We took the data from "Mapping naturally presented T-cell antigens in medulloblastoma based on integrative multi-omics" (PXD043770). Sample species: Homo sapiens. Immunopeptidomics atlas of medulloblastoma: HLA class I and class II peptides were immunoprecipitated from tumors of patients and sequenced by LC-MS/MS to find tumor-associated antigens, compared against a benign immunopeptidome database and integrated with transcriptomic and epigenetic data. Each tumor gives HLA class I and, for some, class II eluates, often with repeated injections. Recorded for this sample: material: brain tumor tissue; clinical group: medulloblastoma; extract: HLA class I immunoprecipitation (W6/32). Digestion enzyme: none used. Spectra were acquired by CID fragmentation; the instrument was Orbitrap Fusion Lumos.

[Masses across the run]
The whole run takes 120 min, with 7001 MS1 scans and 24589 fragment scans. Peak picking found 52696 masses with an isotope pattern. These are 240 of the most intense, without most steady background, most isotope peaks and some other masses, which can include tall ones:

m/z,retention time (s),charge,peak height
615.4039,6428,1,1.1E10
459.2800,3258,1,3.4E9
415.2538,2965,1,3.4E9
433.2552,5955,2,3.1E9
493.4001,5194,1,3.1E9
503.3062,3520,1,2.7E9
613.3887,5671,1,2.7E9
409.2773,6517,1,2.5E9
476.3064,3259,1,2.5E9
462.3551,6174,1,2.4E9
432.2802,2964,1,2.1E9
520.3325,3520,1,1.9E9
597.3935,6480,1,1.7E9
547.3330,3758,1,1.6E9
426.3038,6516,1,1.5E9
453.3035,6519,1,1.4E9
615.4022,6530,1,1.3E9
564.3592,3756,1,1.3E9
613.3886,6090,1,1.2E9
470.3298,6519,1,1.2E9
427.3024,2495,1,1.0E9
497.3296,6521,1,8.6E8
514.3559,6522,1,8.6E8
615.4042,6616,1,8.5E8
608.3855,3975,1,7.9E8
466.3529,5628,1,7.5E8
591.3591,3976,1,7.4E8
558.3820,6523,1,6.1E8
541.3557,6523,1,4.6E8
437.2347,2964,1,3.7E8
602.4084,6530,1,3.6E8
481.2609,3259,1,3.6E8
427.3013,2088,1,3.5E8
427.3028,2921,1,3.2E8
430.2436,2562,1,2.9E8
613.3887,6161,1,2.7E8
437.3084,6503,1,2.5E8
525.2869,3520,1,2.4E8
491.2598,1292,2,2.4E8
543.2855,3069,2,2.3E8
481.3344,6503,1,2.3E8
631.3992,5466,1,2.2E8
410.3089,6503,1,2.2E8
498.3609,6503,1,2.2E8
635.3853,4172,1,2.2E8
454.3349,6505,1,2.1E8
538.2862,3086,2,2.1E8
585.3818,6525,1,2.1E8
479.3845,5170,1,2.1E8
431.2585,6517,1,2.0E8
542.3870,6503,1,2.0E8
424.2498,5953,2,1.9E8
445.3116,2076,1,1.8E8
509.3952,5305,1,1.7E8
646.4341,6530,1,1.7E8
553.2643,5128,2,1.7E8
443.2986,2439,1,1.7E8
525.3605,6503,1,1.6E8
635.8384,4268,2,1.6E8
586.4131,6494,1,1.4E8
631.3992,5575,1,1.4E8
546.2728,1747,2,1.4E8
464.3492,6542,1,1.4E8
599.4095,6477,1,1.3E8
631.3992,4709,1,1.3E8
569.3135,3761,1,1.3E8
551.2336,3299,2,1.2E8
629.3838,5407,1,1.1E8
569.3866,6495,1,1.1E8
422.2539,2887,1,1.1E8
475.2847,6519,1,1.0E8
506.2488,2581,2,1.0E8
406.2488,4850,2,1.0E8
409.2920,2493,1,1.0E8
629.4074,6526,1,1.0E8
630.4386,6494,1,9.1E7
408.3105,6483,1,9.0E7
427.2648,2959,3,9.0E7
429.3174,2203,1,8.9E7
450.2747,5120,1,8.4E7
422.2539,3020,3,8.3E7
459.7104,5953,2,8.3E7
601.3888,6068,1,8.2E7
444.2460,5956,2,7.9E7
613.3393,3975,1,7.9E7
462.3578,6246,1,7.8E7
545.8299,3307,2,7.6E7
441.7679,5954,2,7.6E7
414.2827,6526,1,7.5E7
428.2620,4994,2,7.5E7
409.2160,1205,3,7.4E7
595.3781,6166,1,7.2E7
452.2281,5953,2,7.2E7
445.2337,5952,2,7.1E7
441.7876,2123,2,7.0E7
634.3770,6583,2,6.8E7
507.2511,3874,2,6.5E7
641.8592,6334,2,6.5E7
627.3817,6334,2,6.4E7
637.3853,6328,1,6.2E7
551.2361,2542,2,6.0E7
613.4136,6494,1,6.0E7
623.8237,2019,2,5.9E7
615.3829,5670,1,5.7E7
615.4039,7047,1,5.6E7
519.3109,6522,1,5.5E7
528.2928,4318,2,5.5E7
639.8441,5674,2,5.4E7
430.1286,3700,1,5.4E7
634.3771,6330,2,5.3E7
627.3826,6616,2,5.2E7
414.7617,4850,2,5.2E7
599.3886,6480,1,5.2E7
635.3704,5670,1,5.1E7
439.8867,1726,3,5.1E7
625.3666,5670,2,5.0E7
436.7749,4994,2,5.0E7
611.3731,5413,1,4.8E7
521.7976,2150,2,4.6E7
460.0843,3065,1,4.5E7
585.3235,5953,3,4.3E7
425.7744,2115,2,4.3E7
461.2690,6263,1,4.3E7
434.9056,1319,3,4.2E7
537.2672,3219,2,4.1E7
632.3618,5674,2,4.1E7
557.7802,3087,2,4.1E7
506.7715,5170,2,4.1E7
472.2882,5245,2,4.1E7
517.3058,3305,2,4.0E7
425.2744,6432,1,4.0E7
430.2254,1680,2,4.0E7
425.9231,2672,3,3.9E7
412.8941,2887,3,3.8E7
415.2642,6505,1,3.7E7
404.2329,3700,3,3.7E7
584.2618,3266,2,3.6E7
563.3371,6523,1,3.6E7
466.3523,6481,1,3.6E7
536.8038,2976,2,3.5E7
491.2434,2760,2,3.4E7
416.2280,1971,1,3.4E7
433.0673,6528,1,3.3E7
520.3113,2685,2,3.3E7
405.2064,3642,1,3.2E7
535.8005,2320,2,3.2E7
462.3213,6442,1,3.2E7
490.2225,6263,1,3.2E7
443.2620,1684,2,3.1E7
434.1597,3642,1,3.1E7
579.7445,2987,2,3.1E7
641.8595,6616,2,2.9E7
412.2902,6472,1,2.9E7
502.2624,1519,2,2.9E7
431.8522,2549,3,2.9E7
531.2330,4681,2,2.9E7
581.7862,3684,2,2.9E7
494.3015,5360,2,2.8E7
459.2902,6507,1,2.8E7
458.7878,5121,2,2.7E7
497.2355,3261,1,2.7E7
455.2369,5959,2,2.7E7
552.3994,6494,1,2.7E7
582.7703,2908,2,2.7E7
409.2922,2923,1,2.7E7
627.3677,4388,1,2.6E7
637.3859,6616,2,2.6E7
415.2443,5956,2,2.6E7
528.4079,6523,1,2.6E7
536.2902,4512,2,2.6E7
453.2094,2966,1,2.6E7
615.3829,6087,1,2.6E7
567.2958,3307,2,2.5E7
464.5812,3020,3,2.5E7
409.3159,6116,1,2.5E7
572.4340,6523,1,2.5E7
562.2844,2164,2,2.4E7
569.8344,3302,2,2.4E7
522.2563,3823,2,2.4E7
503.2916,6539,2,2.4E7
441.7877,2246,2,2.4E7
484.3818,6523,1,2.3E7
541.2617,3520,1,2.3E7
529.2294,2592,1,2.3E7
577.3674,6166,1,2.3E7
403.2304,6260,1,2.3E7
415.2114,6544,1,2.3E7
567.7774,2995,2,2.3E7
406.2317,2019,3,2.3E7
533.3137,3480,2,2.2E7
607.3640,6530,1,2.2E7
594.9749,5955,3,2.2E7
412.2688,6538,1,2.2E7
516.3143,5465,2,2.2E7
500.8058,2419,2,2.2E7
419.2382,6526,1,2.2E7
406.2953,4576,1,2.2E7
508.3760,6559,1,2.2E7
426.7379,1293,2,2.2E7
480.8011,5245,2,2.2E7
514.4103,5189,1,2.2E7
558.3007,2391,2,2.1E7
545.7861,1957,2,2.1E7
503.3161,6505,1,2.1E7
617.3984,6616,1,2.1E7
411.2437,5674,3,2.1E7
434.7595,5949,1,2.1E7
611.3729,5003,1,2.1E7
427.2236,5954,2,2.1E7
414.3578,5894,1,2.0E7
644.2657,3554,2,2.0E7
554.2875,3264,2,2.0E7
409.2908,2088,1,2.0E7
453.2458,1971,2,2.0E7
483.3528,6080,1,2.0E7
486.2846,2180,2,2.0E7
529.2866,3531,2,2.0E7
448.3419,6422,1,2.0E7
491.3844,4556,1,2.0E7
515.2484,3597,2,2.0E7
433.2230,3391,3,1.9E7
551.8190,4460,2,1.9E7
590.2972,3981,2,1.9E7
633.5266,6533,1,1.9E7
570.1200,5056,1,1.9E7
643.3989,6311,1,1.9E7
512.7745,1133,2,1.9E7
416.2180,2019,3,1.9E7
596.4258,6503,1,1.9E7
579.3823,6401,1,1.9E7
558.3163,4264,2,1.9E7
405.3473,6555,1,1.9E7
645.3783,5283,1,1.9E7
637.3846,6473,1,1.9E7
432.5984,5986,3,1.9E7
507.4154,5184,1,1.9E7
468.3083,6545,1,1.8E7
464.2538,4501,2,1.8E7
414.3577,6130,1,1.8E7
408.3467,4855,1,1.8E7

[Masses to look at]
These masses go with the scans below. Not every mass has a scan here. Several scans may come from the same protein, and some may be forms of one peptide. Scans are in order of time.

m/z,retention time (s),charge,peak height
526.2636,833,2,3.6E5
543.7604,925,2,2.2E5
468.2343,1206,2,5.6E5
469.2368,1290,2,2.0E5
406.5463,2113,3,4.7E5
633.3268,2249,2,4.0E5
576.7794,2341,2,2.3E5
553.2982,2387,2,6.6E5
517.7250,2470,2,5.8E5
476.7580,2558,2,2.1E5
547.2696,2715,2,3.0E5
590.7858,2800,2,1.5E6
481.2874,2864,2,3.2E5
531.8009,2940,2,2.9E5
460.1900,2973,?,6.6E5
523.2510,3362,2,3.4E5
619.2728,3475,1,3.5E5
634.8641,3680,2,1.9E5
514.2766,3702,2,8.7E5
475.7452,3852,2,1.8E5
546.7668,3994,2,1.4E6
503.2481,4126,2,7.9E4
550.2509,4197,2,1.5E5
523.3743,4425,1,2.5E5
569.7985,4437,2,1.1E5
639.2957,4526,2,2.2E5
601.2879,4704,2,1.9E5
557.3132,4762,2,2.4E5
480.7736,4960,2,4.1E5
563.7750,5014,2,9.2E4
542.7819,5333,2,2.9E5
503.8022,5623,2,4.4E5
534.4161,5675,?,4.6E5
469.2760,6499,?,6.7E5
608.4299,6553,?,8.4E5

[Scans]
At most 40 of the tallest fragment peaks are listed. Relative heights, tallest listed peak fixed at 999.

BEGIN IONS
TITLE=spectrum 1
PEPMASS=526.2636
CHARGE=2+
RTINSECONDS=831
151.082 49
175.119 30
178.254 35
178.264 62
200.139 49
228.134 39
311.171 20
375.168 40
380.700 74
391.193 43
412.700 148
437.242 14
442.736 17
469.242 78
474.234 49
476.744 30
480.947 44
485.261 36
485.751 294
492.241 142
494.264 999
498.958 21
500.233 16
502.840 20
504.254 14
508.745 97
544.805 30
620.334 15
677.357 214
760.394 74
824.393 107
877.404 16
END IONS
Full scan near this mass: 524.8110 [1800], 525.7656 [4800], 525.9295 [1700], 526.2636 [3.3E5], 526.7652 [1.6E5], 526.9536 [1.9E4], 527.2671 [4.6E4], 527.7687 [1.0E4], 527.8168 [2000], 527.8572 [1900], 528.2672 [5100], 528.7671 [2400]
Interpreted peaks: 175.12 is y(1); 200.14 is a(2); 228.13 is b(2); 311.17 is b(3)-CH4SO; 375.17 is b(3); 380.70 is y(7)-CH4SO²⁺; 391.19 is y(3); 412.70 is y(7)²⁺; 437.24 is y(8)-CH4SO²⁺; 469.24 is y(8)²⁺; 474.23 is y(4)-H2O; 492.24 is y(4); 494.26 is parent-CH4SO²⁺; 620.33 is y(5); 677.36 is y(6); 760.39 is y(7)-CH4SO; 824.39 is y(7); 877.40 is b(8)
Proposed sequence: NLM(ox)GKTSER
Estimated probability: 99%
From: Transcription factor 12 (TCF12, Q99081)

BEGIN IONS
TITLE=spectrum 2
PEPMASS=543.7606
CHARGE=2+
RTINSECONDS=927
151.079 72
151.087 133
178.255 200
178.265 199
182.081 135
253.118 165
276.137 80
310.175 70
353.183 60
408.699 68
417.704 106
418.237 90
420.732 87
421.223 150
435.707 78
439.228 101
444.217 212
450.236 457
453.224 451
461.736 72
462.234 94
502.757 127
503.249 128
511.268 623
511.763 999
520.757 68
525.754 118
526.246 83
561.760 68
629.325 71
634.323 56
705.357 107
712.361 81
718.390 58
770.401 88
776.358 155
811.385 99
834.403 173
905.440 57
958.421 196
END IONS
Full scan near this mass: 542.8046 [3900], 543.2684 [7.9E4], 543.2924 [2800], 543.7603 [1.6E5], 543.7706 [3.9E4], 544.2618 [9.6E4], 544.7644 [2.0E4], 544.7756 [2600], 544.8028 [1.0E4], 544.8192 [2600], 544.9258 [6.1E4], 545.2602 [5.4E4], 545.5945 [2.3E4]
Interpreted peaks: 182.08 is y(1); 253.12 is y(2); 276.14 is b(2); 353.18 is b(6)²⁺; 408.70 is b(7)-H2O²⁺; 417.70 is b(7)²⁺; 444.22 is b(8)-H2O²⁺; 453.22 is b(8)²⁺; 511.76 is parent-CH4SO²⁺; 634.32 is b(5); 705.36 is b(6); 770.40 is b(7)-CH4SO; 811.39 is y(7); 834.40 is b(7); 905.44 is b(8); 958.42 is y(8)
Proposed sequence: KM(ox)KETAEAY
Estimated probability: 99%
From: Endoplasmic reticulum chaperone BiP (HSPA5, P11021) (or a close relative)

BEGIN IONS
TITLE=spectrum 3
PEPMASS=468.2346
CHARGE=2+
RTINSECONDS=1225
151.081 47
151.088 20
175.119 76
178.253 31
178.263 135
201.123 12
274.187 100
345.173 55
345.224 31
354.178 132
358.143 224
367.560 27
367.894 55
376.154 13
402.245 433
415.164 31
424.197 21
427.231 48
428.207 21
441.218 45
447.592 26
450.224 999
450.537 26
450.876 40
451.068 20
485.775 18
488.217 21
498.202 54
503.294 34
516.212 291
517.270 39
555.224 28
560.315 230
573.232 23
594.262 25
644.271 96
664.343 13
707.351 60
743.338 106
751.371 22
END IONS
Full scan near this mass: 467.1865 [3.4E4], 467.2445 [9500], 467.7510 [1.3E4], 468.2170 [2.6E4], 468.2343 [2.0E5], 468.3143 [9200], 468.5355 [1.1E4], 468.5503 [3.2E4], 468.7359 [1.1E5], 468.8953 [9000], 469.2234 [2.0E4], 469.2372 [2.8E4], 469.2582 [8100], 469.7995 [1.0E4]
Interpreted peaks: 175.12 is y(1); 201.12 is a(2); 274.19 is y(2); 345.17 is y(7)-H2O²⁺; 345.22 is y(3); 354.18 is y(7)²⁺; 358.14 is b(3)-H2O; 376.15 is b(3); 402.25 is y(4); 415.16 is b(4)-H2O; 503.29 is y(5); 516.21 is b(5)-H2O; 560.32 is y(6); 573.23 is b(6)-H2O; 644.27 is b(7)-H2O; 707.35 is y(7); 743.34 is b(8)-H2O
Proposed sequence: EVM(ox)GTGAVR
Estimated probability: 99%
From: E3 ubiquitin-protein ligase RNF34 (RNF34, Q969K3)

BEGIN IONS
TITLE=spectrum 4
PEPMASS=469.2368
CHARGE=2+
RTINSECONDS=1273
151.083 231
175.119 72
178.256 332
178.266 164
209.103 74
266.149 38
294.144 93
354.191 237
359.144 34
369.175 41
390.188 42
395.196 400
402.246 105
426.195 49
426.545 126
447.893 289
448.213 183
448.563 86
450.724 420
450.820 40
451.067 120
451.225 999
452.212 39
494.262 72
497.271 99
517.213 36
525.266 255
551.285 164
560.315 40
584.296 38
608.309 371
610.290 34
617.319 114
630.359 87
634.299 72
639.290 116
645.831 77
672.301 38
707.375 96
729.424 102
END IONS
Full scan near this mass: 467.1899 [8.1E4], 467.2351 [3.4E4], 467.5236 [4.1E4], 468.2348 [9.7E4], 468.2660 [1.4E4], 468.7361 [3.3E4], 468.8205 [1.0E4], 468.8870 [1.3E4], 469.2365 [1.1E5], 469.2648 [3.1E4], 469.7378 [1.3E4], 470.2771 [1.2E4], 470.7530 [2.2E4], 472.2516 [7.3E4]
Interpreted peaks: 354.19 is y(7)²⁺; 369.18 is b(4)-H2O; 395.20 is y(3); 426.20 is b(5)-H2O; 494.26 is y(4); 525.27 is b(6)-H2O; 551.29 is y(5); 608.31 is y(6); 672.30 is b(7)-H2O; 707.38 is y(7)
Proposed sequence: ETVGGVM(ox)TK
Estimated probability: 99%
From: Endoplasmic reticulum chaperone BiP (HSPA5, P11021)

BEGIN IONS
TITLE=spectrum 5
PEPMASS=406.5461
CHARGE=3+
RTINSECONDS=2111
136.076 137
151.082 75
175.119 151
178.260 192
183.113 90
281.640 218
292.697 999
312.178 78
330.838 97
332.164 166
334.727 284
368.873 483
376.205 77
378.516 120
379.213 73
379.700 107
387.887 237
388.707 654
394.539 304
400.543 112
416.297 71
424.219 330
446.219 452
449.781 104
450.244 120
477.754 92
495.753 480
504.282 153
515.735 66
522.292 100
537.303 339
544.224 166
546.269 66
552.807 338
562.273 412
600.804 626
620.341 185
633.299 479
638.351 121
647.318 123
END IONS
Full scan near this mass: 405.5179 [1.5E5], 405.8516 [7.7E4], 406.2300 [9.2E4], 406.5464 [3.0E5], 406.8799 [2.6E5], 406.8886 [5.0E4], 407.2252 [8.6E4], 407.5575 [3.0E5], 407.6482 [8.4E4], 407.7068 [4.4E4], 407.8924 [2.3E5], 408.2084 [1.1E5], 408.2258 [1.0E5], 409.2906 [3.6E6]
Interpreted peaks: 136.08 is immonium Y; 175.12 is y(1); 281.64 is y(4)²⁺; 312.18 is y(2); 330.84 is y(8)³⁺; 332.16 is y(5)²⁺; 379.70 is y(6)-H2O²⁺; 388.71 is y(6)²⁺; 400.54 is parent-H2O³⁺; 424.22 is b(4)-H2O; 446.22 is y(7)²⁺; 495.75 is y(8)²⁺; 537.30 is b(5)-H2O; 562.27 is y(4); 638.35 is b(6)-H2O
Proposed sequence: QVVDLTYSHR
Estimated probability: 99%
From: E3 ubiquitin-protein ligase HECTD3 (HECTD3, Q5T447)

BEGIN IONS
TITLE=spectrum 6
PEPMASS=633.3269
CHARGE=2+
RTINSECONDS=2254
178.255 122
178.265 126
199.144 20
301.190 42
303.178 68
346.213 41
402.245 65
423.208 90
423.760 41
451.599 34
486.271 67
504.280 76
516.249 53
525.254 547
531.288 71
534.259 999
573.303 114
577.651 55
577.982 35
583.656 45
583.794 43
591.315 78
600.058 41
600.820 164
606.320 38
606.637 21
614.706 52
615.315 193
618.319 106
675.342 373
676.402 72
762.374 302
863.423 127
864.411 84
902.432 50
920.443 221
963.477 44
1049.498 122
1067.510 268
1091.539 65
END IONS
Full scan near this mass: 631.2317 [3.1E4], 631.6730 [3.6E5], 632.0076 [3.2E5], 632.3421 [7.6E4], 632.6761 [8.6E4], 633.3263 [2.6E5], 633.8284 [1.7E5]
Interpreted peaks: 199.14 is b(2); 303.18 is y(2); 346.21 is b(3); 402.25 is y(3); 423.21 is y(8)-H2O²⁺; 486.27 is b(5)-H2O; 504.28 is b(5); 525.25 is y(10)-H2O²⁺; 531.29 is y(4); 534.26 is y(10)²⁺; 573.30 is b(6)-H2O; 583.79 is y(11)²⁺; 591.32 is b(6); 618.32 is y(5); 675.34 is y(6); 762.37 is y(7); 863.42 is y(8); 864.41 is b(9); 902.43 is y(9)-H2O; 920.44 is y(9); 963.48 is b(10); 1049.50 is y(10)-H2O; 1067.51 is y(10); 1091.54 is b(11)
Proposed sequence: VVFGTSGSEVQR
Estimated probability: 99%
From: NHL repeat-containing protein 2 (NHLRC2, Q8NBF2)

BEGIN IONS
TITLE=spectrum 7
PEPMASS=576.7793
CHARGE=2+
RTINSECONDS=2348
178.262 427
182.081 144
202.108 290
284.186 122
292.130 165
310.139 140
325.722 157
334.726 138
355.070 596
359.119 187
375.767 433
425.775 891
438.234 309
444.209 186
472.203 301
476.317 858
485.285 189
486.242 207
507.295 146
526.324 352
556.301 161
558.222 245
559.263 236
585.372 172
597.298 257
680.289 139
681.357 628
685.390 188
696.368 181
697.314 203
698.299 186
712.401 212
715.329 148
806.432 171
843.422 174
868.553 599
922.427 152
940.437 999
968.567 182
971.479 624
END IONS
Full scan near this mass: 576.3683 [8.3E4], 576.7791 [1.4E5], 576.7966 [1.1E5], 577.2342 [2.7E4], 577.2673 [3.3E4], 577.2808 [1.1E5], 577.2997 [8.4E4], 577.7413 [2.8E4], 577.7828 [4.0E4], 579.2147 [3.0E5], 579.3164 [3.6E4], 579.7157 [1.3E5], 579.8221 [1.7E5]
Interpreted peaks: 182.08 is y(1); 292.13 is y(2)-H2O; 310.14 is y(2); 359.12 is b(3); 438.23 is y(3); 444.21 is a(4); 472.20 is b(4); 486.24 is b(9)²⁺; 681.36 is y(6); 697.31 is b(7)-H2O; 698.30 is b(7)-NH3; 715.33 is b(7); 843.42 is b(8); 971.48 is b(9)
Proposed sequence: DENLGSVKQY
Estimated probability: 99%
From: E3 ubiquitin-protein ligase HECTD3 (HECTD3, Q5T447)

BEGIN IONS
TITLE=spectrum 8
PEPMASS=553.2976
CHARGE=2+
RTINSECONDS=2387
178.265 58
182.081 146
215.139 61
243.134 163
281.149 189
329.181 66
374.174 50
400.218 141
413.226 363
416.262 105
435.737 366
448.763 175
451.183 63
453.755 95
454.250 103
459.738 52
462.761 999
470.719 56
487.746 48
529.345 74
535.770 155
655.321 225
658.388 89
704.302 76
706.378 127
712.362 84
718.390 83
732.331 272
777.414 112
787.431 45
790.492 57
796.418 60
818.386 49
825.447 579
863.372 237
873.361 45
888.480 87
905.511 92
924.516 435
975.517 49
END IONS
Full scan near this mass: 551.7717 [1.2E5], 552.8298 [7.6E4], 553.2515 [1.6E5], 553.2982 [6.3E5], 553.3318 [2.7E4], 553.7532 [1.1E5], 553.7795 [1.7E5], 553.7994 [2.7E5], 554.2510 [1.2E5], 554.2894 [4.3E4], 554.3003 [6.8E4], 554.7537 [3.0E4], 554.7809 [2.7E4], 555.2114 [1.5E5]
Interpreted peaks: 182.08 is y(1); 281.15 is y(2); 329.18 is b(3); 400.22 is b(4); 413.23 is b(8)²⁺; 453.76 is b(9)-H2O²⁺; 454.25 is b(9)-NH3²⁺; 462.76 is b(9)²⁺; 706.38 is y(6); 712.36 is b(7); 777.41 is y(7); 825.45 is b(8); 888.48 is y(8)-NH3; 905.51 is y(8); 924.52 is b(9)
Proposed sequence: AEKAPTNIVY
Estimated probability: 99%
From: Replication protein A 32 kDa subunit (RPA2, P15927)

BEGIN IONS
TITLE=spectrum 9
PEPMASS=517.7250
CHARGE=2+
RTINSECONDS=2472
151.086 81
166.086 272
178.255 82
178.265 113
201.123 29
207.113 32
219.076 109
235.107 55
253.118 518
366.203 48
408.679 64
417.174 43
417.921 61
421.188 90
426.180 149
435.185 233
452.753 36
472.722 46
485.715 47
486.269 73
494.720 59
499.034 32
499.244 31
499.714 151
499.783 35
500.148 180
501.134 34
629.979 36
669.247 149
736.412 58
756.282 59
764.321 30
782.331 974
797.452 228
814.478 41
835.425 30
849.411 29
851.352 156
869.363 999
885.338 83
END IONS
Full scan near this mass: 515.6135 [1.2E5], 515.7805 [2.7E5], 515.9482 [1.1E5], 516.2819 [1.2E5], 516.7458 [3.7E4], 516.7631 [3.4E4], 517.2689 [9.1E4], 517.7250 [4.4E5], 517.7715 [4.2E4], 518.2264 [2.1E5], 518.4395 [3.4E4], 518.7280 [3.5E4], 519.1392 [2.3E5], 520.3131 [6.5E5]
Interpreted peaks: 166.09 is y(1); 201.12 is LS internal; 235.11 is y(2)-H2O; 253.12 is y(2); 366.20 is y(3); 408.68 is y(7)-H2O²⁺; 426.18 is b(8)-H2O²⁺; 435.19 is b(8)²⁺; 669.25 is b(6); 764.32 is b(7)-H2O; 782.33 is b(7); 851.35 is b(8)-H2O; 869.36 is b(8)
Proposed sequence: AEHDSELSF
Estimated probability: 90%
From: Rho GTPase-activating protein 26 (ARHGAP26, Q9UNA1)

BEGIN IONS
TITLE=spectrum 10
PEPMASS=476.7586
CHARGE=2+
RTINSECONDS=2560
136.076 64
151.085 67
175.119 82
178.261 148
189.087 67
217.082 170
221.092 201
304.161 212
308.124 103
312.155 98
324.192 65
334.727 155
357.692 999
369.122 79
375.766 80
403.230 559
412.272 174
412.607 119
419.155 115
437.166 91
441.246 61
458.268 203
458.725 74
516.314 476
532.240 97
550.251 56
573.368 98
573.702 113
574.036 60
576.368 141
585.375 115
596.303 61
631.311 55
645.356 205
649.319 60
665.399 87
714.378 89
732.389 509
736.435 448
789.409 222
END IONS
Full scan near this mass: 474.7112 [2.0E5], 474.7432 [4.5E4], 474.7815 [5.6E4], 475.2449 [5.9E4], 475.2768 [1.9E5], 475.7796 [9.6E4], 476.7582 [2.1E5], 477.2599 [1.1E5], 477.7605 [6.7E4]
Interpreted peaks: 189.09 is a(2); 217.08 is b(2); 324.19 is y(6)-H2O²⁺; 665.40 is y(6); 736.44 is y(7)
Proposed sequence: SEASLHPVL
Estimated probability: 45%
From: Actin-like protein 6A (ACTL6A, O96019), if the peptide is right

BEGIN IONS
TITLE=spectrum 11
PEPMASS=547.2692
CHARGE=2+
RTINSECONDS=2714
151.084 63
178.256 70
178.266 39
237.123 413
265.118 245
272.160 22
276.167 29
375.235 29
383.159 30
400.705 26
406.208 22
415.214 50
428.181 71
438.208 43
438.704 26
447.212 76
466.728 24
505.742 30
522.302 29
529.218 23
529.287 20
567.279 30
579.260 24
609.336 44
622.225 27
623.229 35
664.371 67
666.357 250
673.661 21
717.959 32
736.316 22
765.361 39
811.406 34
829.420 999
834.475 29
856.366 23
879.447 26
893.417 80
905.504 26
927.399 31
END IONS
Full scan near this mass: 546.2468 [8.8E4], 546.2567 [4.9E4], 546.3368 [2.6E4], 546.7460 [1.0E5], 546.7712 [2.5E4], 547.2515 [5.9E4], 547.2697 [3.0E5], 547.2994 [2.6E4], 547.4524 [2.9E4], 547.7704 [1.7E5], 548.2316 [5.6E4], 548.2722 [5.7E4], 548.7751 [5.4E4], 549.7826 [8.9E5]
Interpreted peaks: 237.12 is a(2); 265.12 is b(2); 276.17 is y(2); 375.24 is y(3); 406.21 is y(7)-H2O²⁺; 415.21 is y(7)²⁺; 428.18 is b(3); 522.30 is y(4); 609.34 is y(5); 666.36 is y(6); 811.41 is y(7)-H2O; 829.42 is y(7)
Proposed sequence: TYYGSFVTR
Estimated probability: 99%
From: Eukaryotic translation initiation factor 3 subunit H (EIF3H, O15372)

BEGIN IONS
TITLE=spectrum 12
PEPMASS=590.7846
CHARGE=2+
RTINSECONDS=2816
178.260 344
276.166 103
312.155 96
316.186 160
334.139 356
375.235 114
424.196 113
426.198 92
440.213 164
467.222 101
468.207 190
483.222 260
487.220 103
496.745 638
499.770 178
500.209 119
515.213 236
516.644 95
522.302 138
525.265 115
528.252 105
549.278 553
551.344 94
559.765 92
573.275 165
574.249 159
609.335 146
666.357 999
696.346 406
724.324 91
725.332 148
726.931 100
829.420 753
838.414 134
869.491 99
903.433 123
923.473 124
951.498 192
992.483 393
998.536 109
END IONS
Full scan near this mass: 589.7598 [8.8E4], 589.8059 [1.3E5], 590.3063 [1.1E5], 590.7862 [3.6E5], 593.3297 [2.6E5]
Compared with scan 11, this peptide measures about 87.03 Da heavier. The peaks in common include scan 11's y(2), y(3), y(4), y(5), y(6) and y(7). Moved by the same mass: that scan's b(3) to 515.21 (b(4) here).
Interpreted peaks: 276.17 is y(2); 334.14 is b(3)-H2O; 375.24 is y(3); 487.22 is a(4); 496.75 is y(8)²⁺; 515.21 is b(4); 522.30 is y(4); 609.34 is y(5); 666.36 is y(6); 829.42 is y(7); 992.48 is y(8)
Proposed sequence: STYYGSFVTR
Estimated probability: 99%
From: Eukaryotic translation initiation factor 3 subunit H (EIF3H, O15372)

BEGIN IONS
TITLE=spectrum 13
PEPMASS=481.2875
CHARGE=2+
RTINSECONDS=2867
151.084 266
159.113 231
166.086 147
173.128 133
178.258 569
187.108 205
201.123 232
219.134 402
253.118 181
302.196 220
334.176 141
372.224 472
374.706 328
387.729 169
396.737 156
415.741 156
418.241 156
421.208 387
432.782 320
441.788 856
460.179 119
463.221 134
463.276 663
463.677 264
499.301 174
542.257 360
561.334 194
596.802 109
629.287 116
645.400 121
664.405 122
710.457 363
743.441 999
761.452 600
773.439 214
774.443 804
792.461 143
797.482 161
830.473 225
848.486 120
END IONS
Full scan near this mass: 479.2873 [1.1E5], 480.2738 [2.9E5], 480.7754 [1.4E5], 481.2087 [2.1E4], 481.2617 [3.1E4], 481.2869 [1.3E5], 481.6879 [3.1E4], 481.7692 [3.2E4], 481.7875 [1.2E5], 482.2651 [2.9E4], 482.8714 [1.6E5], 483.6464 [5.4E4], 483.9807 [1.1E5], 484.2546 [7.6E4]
Interpreted peaks: 173.13 is a(2); 201.12 is b(2); 219.13 is y(2); 372.22 is b(7)²⁺; 415.74 is b(8)²⁺; 561.33 is y(5); 743.44 is b(7); 761.45 is y(7); 830.47 is b(8); 848.49 is y(8)
Proposed sequence: LSSLRSVSL
Estimated probability: 99%
From: Transforming growth factor beta activator LRRC33 (NRROS, Q86YC3)

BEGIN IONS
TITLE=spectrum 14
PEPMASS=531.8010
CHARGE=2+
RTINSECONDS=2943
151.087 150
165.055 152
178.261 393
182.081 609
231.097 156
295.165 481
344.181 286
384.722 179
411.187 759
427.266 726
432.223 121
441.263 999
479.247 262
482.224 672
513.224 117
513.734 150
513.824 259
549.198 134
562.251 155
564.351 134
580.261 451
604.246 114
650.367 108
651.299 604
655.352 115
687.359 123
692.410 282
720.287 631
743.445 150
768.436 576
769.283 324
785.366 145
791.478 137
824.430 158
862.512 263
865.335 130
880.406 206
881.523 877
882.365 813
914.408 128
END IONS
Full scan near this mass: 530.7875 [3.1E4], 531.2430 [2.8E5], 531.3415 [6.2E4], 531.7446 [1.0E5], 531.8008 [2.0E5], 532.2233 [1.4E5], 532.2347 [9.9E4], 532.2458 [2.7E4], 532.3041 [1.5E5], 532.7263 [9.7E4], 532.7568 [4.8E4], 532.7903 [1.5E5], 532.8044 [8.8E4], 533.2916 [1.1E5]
Interpreted peaks: 182.08 is y(1); 295.17 is y(2); 384.72 is b(7)²⁺; 441.26 is b(8)²⁺; 482.22 is b(5)-NH3; 564.35 is y(4); 655.35 is b(6); 692.41 is y(5); 768.44 is b(7); 791.48 is y(6); 862.51 is y(7); 881.52 is b(8)
Proposed sequence: AEAVQRLLY
Estimated probability: 99%
From: E3 ubiquitin-protein ligase HECTD3 (HECTD3, Q5T447)
Probably mixed in: ESSYIATQY, charge 2, m/z 531.24; its peaks: 411.19 is y(3); 580.26 is b(5); 651.30 is b(6); 880.41 is b(8)

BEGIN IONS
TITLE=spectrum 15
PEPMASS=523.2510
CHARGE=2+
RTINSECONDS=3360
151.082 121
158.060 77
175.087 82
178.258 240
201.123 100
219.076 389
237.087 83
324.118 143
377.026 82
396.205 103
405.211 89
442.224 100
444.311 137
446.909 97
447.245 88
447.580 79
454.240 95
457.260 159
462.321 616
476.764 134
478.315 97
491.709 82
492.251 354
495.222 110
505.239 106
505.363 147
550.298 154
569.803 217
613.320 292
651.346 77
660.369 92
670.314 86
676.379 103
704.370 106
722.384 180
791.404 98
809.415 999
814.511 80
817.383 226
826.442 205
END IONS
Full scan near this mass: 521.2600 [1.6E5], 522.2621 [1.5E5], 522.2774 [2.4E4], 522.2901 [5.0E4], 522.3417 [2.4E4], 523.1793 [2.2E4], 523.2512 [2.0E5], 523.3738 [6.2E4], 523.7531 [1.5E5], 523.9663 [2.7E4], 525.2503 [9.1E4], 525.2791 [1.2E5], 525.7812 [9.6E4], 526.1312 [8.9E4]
Interpreted peaks: 201.12 is a(2); 670.31 is y(6); 817.38 is y(7)
Proposed sequence: DIFSSYTGR
Estimated probability: 90%
From: Multiple PDZ domain protein (MPDZ, O75970)

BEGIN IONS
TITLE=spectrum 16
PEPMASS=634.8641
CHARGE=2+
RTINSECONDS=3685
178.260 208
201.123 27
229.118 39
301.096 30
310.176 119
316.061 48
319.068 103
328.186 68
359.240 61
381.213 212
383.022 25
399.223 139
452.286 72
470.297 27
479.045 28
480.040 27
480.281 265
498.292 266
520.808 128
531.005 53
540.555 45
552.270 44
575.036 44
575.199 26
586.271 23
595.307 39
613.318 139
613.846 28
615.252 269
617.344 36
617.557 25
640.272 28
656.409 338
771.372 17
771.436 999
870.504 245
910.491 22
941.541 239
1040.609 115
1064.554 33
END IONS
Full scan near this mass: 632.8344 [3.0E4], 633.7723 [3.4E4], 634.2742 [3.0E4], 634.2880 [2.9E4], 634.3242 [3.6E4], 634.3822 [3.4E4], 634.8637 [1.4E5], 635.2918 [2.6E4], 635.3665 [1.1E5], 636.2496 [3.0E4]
Interpreted peaks: 201.12 is a(2); 229.12 is b(2); 310.18 is b(3)-H2O; 328.19 is b(3); 359.24 is y(3); 381.21 is b(4)-H2O; 399.22 is b(4); 470.30 is a(5); 480.28 is b(5)-H2O; 498.29 is b(5); 520.81 is y(10)²⁺; 595.31 is b(6)-H2O; 613.32 is b(6); 656.41 is y(6); 771.44 is y(7); 870.50 is y(8); 910.49 is b(9); 941.54 is y(9); 1040.61 is y(10)
Proposed sequence: EVVAVDPSILAR
Estimated probability: 99%
From: Nipped-B-like protein (NIPBL, Q6KC79)

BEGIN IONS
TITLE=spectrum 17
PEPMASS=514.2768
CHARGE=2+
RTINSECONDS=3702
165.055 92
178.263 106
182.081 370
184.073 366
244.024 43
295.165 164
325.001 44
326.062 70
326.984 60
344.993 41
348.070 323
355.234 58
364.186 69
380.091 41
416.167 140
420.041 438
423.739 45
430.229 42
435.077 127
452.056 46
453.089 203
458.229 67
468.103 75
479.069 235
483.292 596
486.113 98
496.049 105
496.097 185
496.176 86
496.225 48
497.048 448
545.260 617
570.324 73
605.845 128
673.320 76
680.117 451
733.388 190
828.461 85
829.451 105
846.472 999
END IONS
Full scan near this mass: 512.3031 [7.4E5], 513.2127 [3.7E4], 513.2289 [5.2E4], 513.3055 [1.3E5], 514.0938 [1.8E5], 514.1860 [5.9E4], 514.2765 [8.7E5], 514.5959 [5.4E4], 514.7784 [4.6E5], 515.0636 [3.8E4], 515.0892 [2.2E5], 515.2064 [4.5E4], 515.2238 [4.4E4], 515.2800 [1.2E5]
Interpreted peaks: 182.08 is y(1); 295.17 is y(2); 355.23 is b(4); 364.19 is SYL internal; 458.23 is y(3); 483.29 is b(5); 545.26 is y(4); 570.32 is b(6); 673.32 is y(5); 733.39 is b(7); 828.46 is b(8)-H2O; 829.45 is b(8)-NH3; 846.47 is b(8)
Proposed sequence: LVAAQSYLY
Estimated probability: 99%
From: E3 ubiquitin-protein ligase TRAF7 (TRAF7, Q6Q0C0)

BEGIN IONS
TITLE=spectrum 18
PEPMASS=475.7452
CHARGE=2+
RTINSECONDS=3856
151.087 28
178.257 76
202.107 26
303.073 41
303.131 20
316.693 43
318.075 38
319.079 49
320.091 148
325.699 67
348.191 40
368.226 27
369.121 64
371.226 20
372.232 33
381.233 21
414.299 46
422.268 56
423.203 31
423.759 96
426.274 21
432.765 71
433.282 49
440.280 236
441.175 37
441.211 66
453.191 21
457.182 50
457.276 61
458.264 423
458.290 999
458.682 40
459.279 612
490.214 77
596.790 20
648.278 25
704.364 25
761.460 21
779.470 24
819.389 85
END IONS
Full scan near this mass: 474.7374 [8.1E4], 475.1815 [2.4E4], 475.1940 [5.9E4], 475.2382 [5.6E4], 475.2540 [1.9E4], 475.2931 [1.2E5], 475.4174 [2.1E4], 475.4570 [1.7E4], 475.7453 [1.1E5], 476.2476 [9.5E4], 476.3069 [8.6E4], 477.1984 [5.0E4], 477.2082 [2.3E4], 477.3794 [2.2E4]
Interpreted peaks: 348.19 is b(3); 490.21 is y(4); 704.36 is b(6); 819.39 is b(7)
Proposed sequence: YIALNEDL
Estimated probability: 60%
Alternatives: ISFLNEEV (prob. 15%); YLALNEDL (prob. 10%)
From: HLA class I histocompatibility antigen, B alpha chain (HLA-B, P01889) (or a close relative), if the peptide is right

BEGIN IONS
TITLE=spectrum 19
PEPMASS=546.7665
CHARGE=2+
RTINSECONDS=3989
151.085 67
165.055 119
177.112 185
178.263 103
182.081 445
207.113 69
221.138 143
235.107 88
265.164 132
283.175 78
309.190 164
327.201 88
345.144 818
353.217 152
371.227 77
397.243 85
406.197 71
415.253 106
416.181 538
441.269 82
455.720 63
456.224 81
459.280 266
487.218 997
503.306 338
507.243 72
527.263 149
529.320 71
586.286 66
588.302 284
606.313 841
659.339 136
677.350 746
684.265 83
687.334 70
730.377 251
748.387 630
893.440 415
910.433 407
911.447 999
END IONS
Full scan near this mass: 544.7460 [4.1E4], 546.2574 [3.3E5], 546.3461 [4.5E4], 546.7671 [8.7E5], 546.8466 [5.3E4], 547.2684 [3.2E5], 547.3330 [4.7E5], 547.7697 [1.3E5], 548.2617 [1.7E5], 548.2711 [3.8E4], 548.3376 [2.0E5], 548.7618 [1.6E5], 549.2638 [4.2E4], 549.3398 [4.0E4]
Interpreted peaks: 182.08 is y(1); 207.11 is AY-CO internal; 235.11 is AY internal; 345.14 is y(2); 406.20 is b(3); 416.18 is y(3); 487.22 is y(4); 507.24 is b(4); 586.29 is y(5); 588.30 is b(5)-H2O; 606.31 is b(5); 659.34 is b(6)-H2O; 677.35 is b(6); 687.33 is y(6); 730.38 is b(7)-H2O; 748.39 is b(7); 893.44 is b(8)-H2O; 911.45 is b(8)
Proposed sequence: YLETVAAYY
Estimated probability: 99%
From: Interleukin-32 (IL32, P24001)

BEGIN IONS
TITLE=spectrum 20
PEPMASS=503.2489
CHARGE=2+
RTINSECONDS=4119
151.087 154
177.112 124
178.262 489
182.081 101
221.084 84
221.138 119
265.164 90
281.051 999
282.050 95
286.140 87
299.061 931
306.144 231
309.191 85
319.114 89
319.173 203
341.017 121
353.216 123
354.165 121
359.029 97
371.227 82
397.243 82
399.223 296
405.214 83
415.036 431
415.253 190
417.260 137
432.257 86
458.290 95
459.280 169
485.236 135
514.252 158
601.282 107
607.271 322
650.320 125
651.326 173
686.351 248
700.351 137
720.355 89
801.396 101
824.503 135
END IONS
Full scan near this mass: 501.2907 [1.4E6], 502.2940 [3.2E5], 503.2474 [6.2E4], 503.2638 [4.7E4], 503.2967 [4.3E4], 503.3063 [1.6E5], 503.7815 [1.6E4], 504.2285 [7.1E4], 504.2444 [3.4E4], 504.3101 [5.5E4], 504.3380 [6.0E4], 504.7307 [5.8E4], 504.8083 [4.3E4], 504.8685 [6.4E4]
Interpreted peaks: 286.14 is b(3); 306.14 is y(2); 371.23 is a(4); 399.22 is b(4); 405.21 is y(3); 514.25 is b(5); 601.28 is b(6); 607.27 is y(5); 700.35 is b(7); 720.36 is y(6); 801.40 is b(8)
Proposed sequence: GEVIDSVTW
Estimated probability: 99%
From: Heparanase (HPSE, Q9Y251)

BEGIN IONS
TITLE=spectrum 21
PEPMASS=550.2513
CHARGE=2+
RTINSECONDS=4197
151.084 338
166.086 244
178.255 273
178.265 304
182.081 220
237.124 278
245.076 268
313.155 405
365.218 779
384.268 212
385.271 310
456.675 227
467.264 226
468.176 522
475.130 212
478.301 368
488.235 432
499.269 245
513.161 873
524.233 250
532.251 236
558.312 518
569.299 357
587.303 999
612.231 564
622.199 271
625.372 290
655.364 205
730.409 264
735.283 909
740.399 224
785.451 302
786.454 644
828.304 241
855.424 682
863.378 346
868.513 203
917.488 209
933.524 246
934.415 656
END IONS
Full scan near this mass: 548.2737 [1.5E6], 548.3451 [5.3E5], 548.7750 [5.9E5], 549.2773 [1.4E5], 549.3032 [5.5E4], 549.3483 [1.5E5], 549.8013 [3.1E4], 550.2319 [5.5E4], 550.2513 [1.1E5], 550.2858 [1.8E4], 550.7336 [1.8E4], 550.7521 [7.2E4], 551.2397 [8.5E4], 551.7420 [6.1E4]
Interpreted peaks: 166.09 is y(1); 237.12 is y(2); 245.08 is b(2); 365.22 is y(3); 475.13 is b(4); 478.30 is y(4); 622.20 is b(5); 625.37 is y(5); 735.28 is b(6); 740.40 is y(6); 855.42 is y(7); 863.38 is b(7); 934.42 is b(8)
Proposed sequence: DEDDFIKAF
Estimated probability: 99%
From: CLIP-associating protein 2 (CLASP2, O75122)

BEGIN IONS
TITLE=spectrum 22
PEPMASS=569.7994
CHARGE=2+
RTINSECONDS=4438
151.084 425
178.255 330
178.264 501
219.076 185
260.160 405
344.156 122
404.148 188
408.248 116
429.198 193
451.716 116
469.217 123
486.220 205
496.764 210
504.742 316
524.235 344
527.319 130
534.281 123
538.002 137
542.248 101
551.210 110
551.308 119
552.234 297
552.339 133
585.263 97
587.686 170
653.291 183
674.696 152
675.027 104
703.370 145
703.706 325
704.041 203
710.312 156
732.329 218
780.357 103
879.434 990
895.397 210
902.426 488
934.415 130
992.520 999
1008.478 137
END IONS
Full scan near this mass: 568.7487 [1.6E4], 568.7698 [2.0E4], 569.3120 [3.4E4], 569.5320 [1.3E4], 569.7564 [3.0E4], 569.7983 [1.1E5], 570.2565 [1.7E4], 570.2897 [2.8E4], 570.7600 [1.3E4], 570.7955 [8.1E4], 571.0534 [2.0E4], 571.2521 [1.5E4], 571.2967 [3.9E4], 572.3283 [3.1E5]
Interpreted peaks: -
Proposed sequence: no peptide assigned

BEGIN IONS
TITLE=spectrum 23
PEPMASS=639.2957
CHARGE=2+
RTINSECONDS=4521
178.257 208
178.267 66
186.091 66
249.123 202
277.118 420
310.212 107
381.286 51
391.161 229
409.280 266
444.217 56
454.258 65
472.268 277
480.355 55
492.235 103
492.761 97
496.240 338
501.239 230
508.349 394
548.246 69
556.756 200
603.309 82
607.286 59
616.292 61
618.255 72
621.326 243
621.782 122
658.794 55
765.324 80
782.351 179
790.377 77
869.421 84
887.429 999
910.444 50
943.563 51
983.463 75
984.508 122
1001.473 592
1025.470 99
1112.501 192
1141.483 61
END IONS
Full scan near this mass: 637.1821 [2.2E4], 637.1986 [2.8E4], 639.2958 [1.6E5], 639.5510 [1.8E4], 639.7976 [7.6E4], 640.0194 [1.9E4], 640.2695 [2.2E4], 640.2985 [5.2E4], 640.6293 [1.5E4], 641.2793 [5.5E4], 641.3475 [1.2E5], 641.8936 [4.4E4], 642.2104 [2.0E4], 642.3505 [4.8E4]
Interpreted peaks: 249.12 is a(2); 277.12 is b(2); 391.16 is b(3); 444.22 is y(7)²⁺; 492.24 is y(8)-H2O²⁺; 496.24 is y(4); 501.24 is y(8)²⁺; 548.25 is b(9)-NH3²⁺; 556.76 is b(9)²⁺; 618.26 is b(5)-NH3; 765.32 is b(6)-NH3; 782.35 is b(6); 790.38 is y(6); 869.42 is y(7)-H2O; 887.43 is y(7); 910.44 is b(7); 983.46 is y(8)-H2O; 1001.47 is y(8); 1025.47 is b(8); 1112.50 is b(9)
Proposed sequence: FENPFFKDSF
Estimated probability: 99%
From: Disabled homolog 2 (DAB2, P98082)

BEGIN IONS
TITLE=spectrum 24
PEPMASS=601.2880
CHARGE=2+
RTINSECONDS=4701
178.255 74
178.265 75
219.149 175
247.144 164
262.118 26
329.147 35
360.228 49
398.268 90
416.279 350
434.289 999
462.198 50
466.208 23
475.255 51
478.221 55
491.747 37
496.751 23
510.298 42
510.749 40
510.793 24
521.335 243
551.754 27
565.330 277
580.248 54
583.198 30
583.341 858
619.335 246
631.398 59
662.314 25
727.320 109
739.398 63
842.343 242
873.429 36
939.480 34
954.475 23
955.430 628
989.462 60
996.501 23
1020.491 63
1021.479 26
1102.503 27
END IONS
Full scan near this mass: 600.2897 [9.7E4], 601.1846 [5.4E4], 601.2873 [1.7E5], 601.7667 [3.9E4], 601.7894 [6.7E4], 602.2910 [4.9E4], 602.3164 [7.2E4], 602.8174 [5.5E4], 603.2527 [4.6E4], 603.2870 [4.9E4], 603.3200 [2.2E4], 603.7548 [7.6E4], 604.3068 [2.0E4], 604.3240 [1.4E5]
Interpreted peaks: 219.15 is a(2); 247.14 is b(2); 329.15 is y(2); 360.23 is b(3); 466.21 is y(3); 475.26 is b(4); 478.22 is y(7)²⁺; 510.75 is b(8)²⁺; 551.75 is y(8)²⁺; 580.25 is y(4); 727.32 is y(5); 842.34 is y(6); 873.43 is b(7); 955.43 is y(7); 1020.49 is b(8); 1102.50 is y(8)
Proposed sequence: VFLDFNHFY
Estimated probability: 99%
From: PI-PLC X domain-containing protein 3 (PLCXD3, Q63HM9)

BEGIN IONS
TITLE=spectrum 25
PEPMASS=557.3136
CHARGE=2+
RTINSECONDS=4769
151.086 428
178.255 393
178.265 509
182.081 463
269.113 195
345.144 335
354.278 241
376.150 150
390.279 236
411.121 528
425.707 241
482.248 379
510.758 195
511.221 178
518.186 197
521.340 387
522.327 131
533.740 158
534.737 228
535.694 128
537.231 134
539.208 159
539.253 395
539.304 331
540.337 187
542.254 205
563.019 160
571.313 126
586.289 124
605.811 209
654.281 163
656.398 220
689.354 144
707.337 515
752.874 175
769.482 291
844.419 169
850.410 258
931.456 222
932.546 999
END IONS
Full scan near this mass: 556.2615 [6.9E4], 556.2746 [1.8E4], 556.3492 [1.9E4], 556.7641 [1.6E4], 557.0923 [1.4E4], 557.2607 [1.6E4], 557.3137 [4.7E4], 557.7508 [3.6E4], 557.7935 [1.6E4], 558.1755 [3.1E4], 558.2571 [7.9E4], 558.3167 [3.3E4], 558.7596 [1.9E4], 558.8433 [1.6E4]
Interpreted peaks: 182.08 is y(1); 345.14 is y(2); 586.29 is y(4); 656.40 is b(6); 769.48 is b(7); 932.55 is b(8)
Proposed sequence: LLLSTQLYY
Estimated probability: 99%
From: SID1 transmembrane family member 2 (SIDT2, Q8NBJ9)

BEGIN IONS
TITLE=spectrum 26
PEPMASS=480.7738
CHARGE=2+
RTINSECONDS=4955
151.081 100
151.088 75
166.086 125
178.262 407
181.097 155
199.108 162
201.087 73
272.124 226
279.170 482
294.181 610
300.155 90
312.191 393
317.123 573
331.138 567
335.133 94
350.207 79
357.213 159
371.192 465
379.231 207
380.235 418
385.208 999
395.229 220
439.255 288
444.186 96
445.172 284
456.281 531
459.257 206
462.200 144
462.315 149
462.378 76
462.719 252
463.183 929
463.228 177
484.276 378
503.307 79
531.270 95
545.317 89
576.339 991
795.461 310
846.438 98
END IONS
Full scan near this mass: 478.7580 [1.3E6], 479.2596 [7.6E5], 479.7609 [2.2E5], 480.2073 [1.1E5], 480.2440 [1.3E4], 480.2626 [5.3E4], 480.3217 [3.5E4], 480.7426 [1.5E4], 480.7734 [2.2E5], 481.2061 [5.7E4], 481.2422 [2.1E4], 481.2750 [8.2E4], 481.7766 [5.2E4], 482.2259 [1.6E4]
Interpreted peaks: 166.09 is y(1); 201.09 is b(2); 272.12 is b(3); 279.17 is y(2); 294.18 is PTL-H2O internal; 312.19 is PTL internal; 357.21 is a(4); 385.21 is b(4); 456.28 is a(5); 459.26 is y(4)-H2O; 484.28 is b(5); 576.34 is y(5); 795.46 is b(8)
Proposed sequence: AEAIVPTLF
Estimated probability: 99%
From: CLIP-associating protein 2 (CLASP2, O75122)

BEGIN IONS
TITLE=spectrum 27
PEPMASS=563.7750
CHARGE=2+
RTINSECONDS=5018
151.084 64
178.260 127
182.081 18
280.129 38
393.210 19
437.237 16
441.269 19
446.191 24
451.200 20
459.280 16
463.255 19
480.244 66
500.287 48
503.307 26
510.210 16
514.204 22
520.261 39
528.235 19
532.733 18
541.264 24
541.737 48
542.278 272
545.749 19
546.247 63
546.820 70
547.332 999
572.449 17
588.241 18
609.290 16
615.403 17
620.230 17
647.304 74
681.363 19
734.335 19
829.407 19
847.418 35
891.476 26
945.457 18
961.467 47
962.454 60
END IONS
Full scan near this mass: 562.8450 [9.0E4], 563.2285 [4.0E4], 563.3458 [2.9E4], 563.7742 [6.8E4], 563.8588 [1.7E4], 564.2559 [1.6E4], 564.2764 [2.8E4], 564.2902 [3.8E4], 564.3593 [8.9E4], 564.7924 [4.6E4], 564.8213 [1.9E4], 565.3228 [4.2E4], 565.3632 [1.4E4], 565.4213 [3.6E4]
Interpreted peaks: 280.13 is y(2); 393.21 is y(3); 480.24 is y(4); 609.29 is y(5); 647.30 is b(5); 734.34 is b(6); 829.41 is b(7)-H2O; 847.42 is b(7); 961.47 is b(8)
Proposed sequence: QEFLESLNF
Estimated probability: 90%
From: Unconventional myosin-X (MYO10, Q9HD67)

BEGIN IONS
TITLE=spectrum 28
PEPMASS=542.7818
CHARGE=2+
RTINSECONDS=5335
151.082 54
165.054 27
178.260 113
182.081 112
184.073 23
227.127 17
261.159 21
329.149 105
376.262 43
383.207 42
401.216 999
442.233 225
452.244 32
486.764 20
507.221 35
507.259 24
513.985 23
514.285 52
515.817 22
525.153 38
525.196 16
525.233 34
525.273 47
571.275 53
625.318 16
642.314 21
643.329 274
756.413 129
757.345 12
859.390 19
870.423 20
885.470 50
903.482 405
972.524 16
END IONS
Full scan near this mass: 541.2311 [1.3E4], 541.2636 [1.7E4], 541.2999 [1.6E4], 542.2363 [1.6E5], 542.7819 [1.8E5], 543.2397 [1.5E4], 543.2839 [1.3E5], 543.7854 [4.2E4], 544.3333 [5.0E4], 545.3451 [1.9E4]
Interpreted peaks: 182.08 is y(1); 261.16 is LF internal; 329.15 is y(2); 442.23 is y(3); 514.29 is b(5); 571.28 is y(4); 625.32 is b(6)-H2O; 642.31 is y(5); 643.33 is b(6); 756.41 is b(7); 757.35 is y(6); 870.42 is y(7); 885.47 is b(8)-H2O; 903.48 is b(8)
Proposed sequence: TLLDAELFY
Estimated probability: 99%
From: Rap guanine nucleotide exchange factor 1 (RAPGEF1, Q13905)

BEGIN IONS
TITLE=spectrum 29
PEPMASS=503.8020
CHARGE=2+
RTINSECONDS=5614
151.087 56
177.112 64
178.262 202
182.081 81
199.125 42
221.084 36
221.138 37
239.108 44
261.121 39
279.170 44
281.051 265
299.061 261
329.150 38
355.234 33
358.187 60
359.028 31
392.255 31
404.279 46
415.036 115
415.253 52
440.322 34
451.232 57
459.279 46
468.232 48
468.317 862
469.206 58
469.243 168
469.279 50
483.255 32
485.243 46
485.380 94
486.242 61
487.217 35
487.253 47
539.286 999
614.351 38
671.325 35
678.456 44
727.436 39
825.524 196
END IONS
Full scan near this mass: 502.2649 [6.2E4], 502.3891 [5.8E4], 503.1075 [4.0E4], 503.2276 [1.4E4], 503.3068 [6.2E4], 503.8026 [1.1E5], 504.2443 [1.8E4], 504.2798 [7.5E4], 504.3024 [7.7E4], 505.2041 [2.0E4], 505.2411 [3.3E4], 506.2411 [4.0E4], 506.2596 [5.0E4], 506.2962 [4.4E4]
Interpreted peaks: 182.08 is y(1); 329.15 is y(2); 355.23 is LIGA internal; 440.32 is a(5); 468.32 is b(5); 539.29 is y(4); 678.46 is b(7); 825.52 is b(8)
Proposed sequence: LLIGAPLFY
Estimated probability: 90%
From: Integrin alpha-L (ITGAL, P20701)

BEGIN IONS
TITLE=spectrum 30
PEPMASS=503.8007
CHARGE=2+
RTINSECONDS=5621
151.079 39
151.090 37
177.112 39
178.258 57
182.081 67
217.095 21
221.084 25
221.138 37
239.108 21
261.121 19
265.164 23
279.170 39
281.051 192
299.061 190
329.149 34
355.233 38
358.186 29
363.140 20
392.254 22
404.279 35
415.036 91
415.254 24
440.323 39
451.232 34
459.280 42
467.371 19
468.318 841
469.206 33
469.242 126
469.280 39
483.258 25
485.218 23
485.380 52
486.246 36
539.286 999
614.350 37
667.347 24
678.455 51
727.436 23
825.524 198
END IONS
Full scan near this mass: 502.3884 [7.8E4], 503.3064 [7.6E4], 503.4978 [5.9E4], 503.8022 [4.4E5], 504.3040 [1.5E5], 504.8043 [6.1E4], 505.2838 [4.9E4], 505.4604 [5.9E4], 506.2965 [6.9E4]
The same precursor as scan 29 and at about the same time. Recurring here: scan 29's b(5), b(7), b(8), y(1), y(2) and y(4).
Interpreted peaks: 182.08 is y(1); 329.15 is y(2); 355.23 is LIGA internal; 440.32 is a(5); 468.32 is b(5); 539.29 is y(4); 667.35 is y(6); 678.46 is b(7); 825.52 is b(8)
Proposed sequence: LLIGAPLFY
Estimated probability: 99%
From: Integrin alpha-L (ITGAL, P20701)

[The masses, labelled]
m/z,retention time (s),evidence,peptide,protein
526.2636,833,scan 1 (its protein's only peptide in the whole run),NLM(ox)GKTSER,TCF12 (rests on one peptide)
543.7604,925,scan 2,KM(ox)KETAEAY,HSPA5 (or a close relative)
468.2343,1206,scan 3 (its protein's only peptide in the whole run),EVM(ox)GTGAVR,RNF34 (rests on one peptide)
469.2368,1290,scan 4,ETVGGVM(ox)TK,HSPA5
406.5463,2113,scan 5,QVVDLTYSHR,HECTD3
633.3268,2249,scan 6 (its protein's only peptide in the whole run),VVFGTSGSEVQR,NHLRC2 (rests on one peptide)
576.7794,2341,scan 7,DENLGSVKQY,HECTD3
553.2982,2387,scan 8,AEKAPTNIVY,RPA2
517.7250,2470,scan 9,AEHDSELSF,ARHGAP26
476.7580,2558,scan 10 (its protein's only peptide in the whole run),SEASLHPVL (only a guess),"ACTL6A, if the peptide is right (rests on one peptide)"
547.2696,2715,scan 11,TYYGSFVTR,EIF3H
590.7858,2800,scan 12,STYYGSFVTR,EIF3H
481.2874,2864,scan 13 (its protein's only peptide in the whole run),LSSLRSVSL,NRROS (rests on one peptide)
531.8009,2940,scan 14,AEAVQRLLY,HECTD3
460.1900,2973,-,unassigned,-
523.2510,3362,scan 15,DIFSSYTGR,MPDZ
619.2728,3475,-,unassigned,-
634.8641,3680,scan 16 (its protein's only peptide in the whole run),EVVAVDPSILAR,NIPBL (rests on one peptide)
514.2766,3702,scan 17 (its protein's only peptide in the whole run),LVAAQSYLY,TRAF7 (rests on one peptide)
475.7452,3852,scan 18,YIALNEDL (uncertain),"HLA-B (or a close relative), if the peptide is right"
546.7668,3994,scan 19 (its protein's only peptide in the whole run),YLETVAAYY,IL32 (rests on one peptide)
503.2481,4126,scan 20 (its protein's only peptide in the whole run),GEVIDSVTW,HPSE (rests on one peptide)
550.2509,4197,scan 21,DEDDFIKAF,CLASP2
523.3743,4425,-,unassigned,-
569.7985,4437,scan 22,unassigned,-
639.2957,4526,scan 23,FENPFFKDSF,DAB2
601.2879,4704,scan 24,VFLDFNHFY,PLCXD3
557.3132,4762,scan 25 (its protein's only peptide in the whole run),LLLSTQLYY,SIDT2 (rests on one peptide)
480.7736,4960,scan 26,AEAIVPTLF,CLASP2
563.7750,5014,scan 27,QEFLESLNF,MYO10
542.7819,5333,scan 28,TLLDAELFY,RAPGEF1
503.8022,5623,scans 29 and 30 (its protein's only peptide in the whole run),LLIGAPLFY,ITGAL (rests on one peptide)
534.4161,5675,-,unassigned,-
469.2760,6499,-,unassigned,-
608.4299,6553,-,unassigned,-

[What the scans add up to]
- Scans 2 and 4: 2 peptides of Endoplasmic reticulum chaperone BiP (HSPA5, P11021). These scans cover residues 152-160 and 427-435 of its 654 residues. 1 of the peptides could also come from a close relative.
- Scans 5, 7 and 14: 3 peptides of E3 ubiquitin-protein ligase HECTD3 (HECTD3, Q5T447). These scans cover residues 180-189, 201-209 and 234-243 of its 861 residues.
- Scans 11 and 12: 2 peptides of Eukaryotic translation initiation factor 3 subunit H (EIF3H, O15372). These scans cover residues 122-131 of its 352 residues.
- Scans 21 and 26: 2 peptides of CLIP-associating protein 2 (CLASP2, O75122). These scans cover residues 66-74 and 175-183 of its 1294 residues.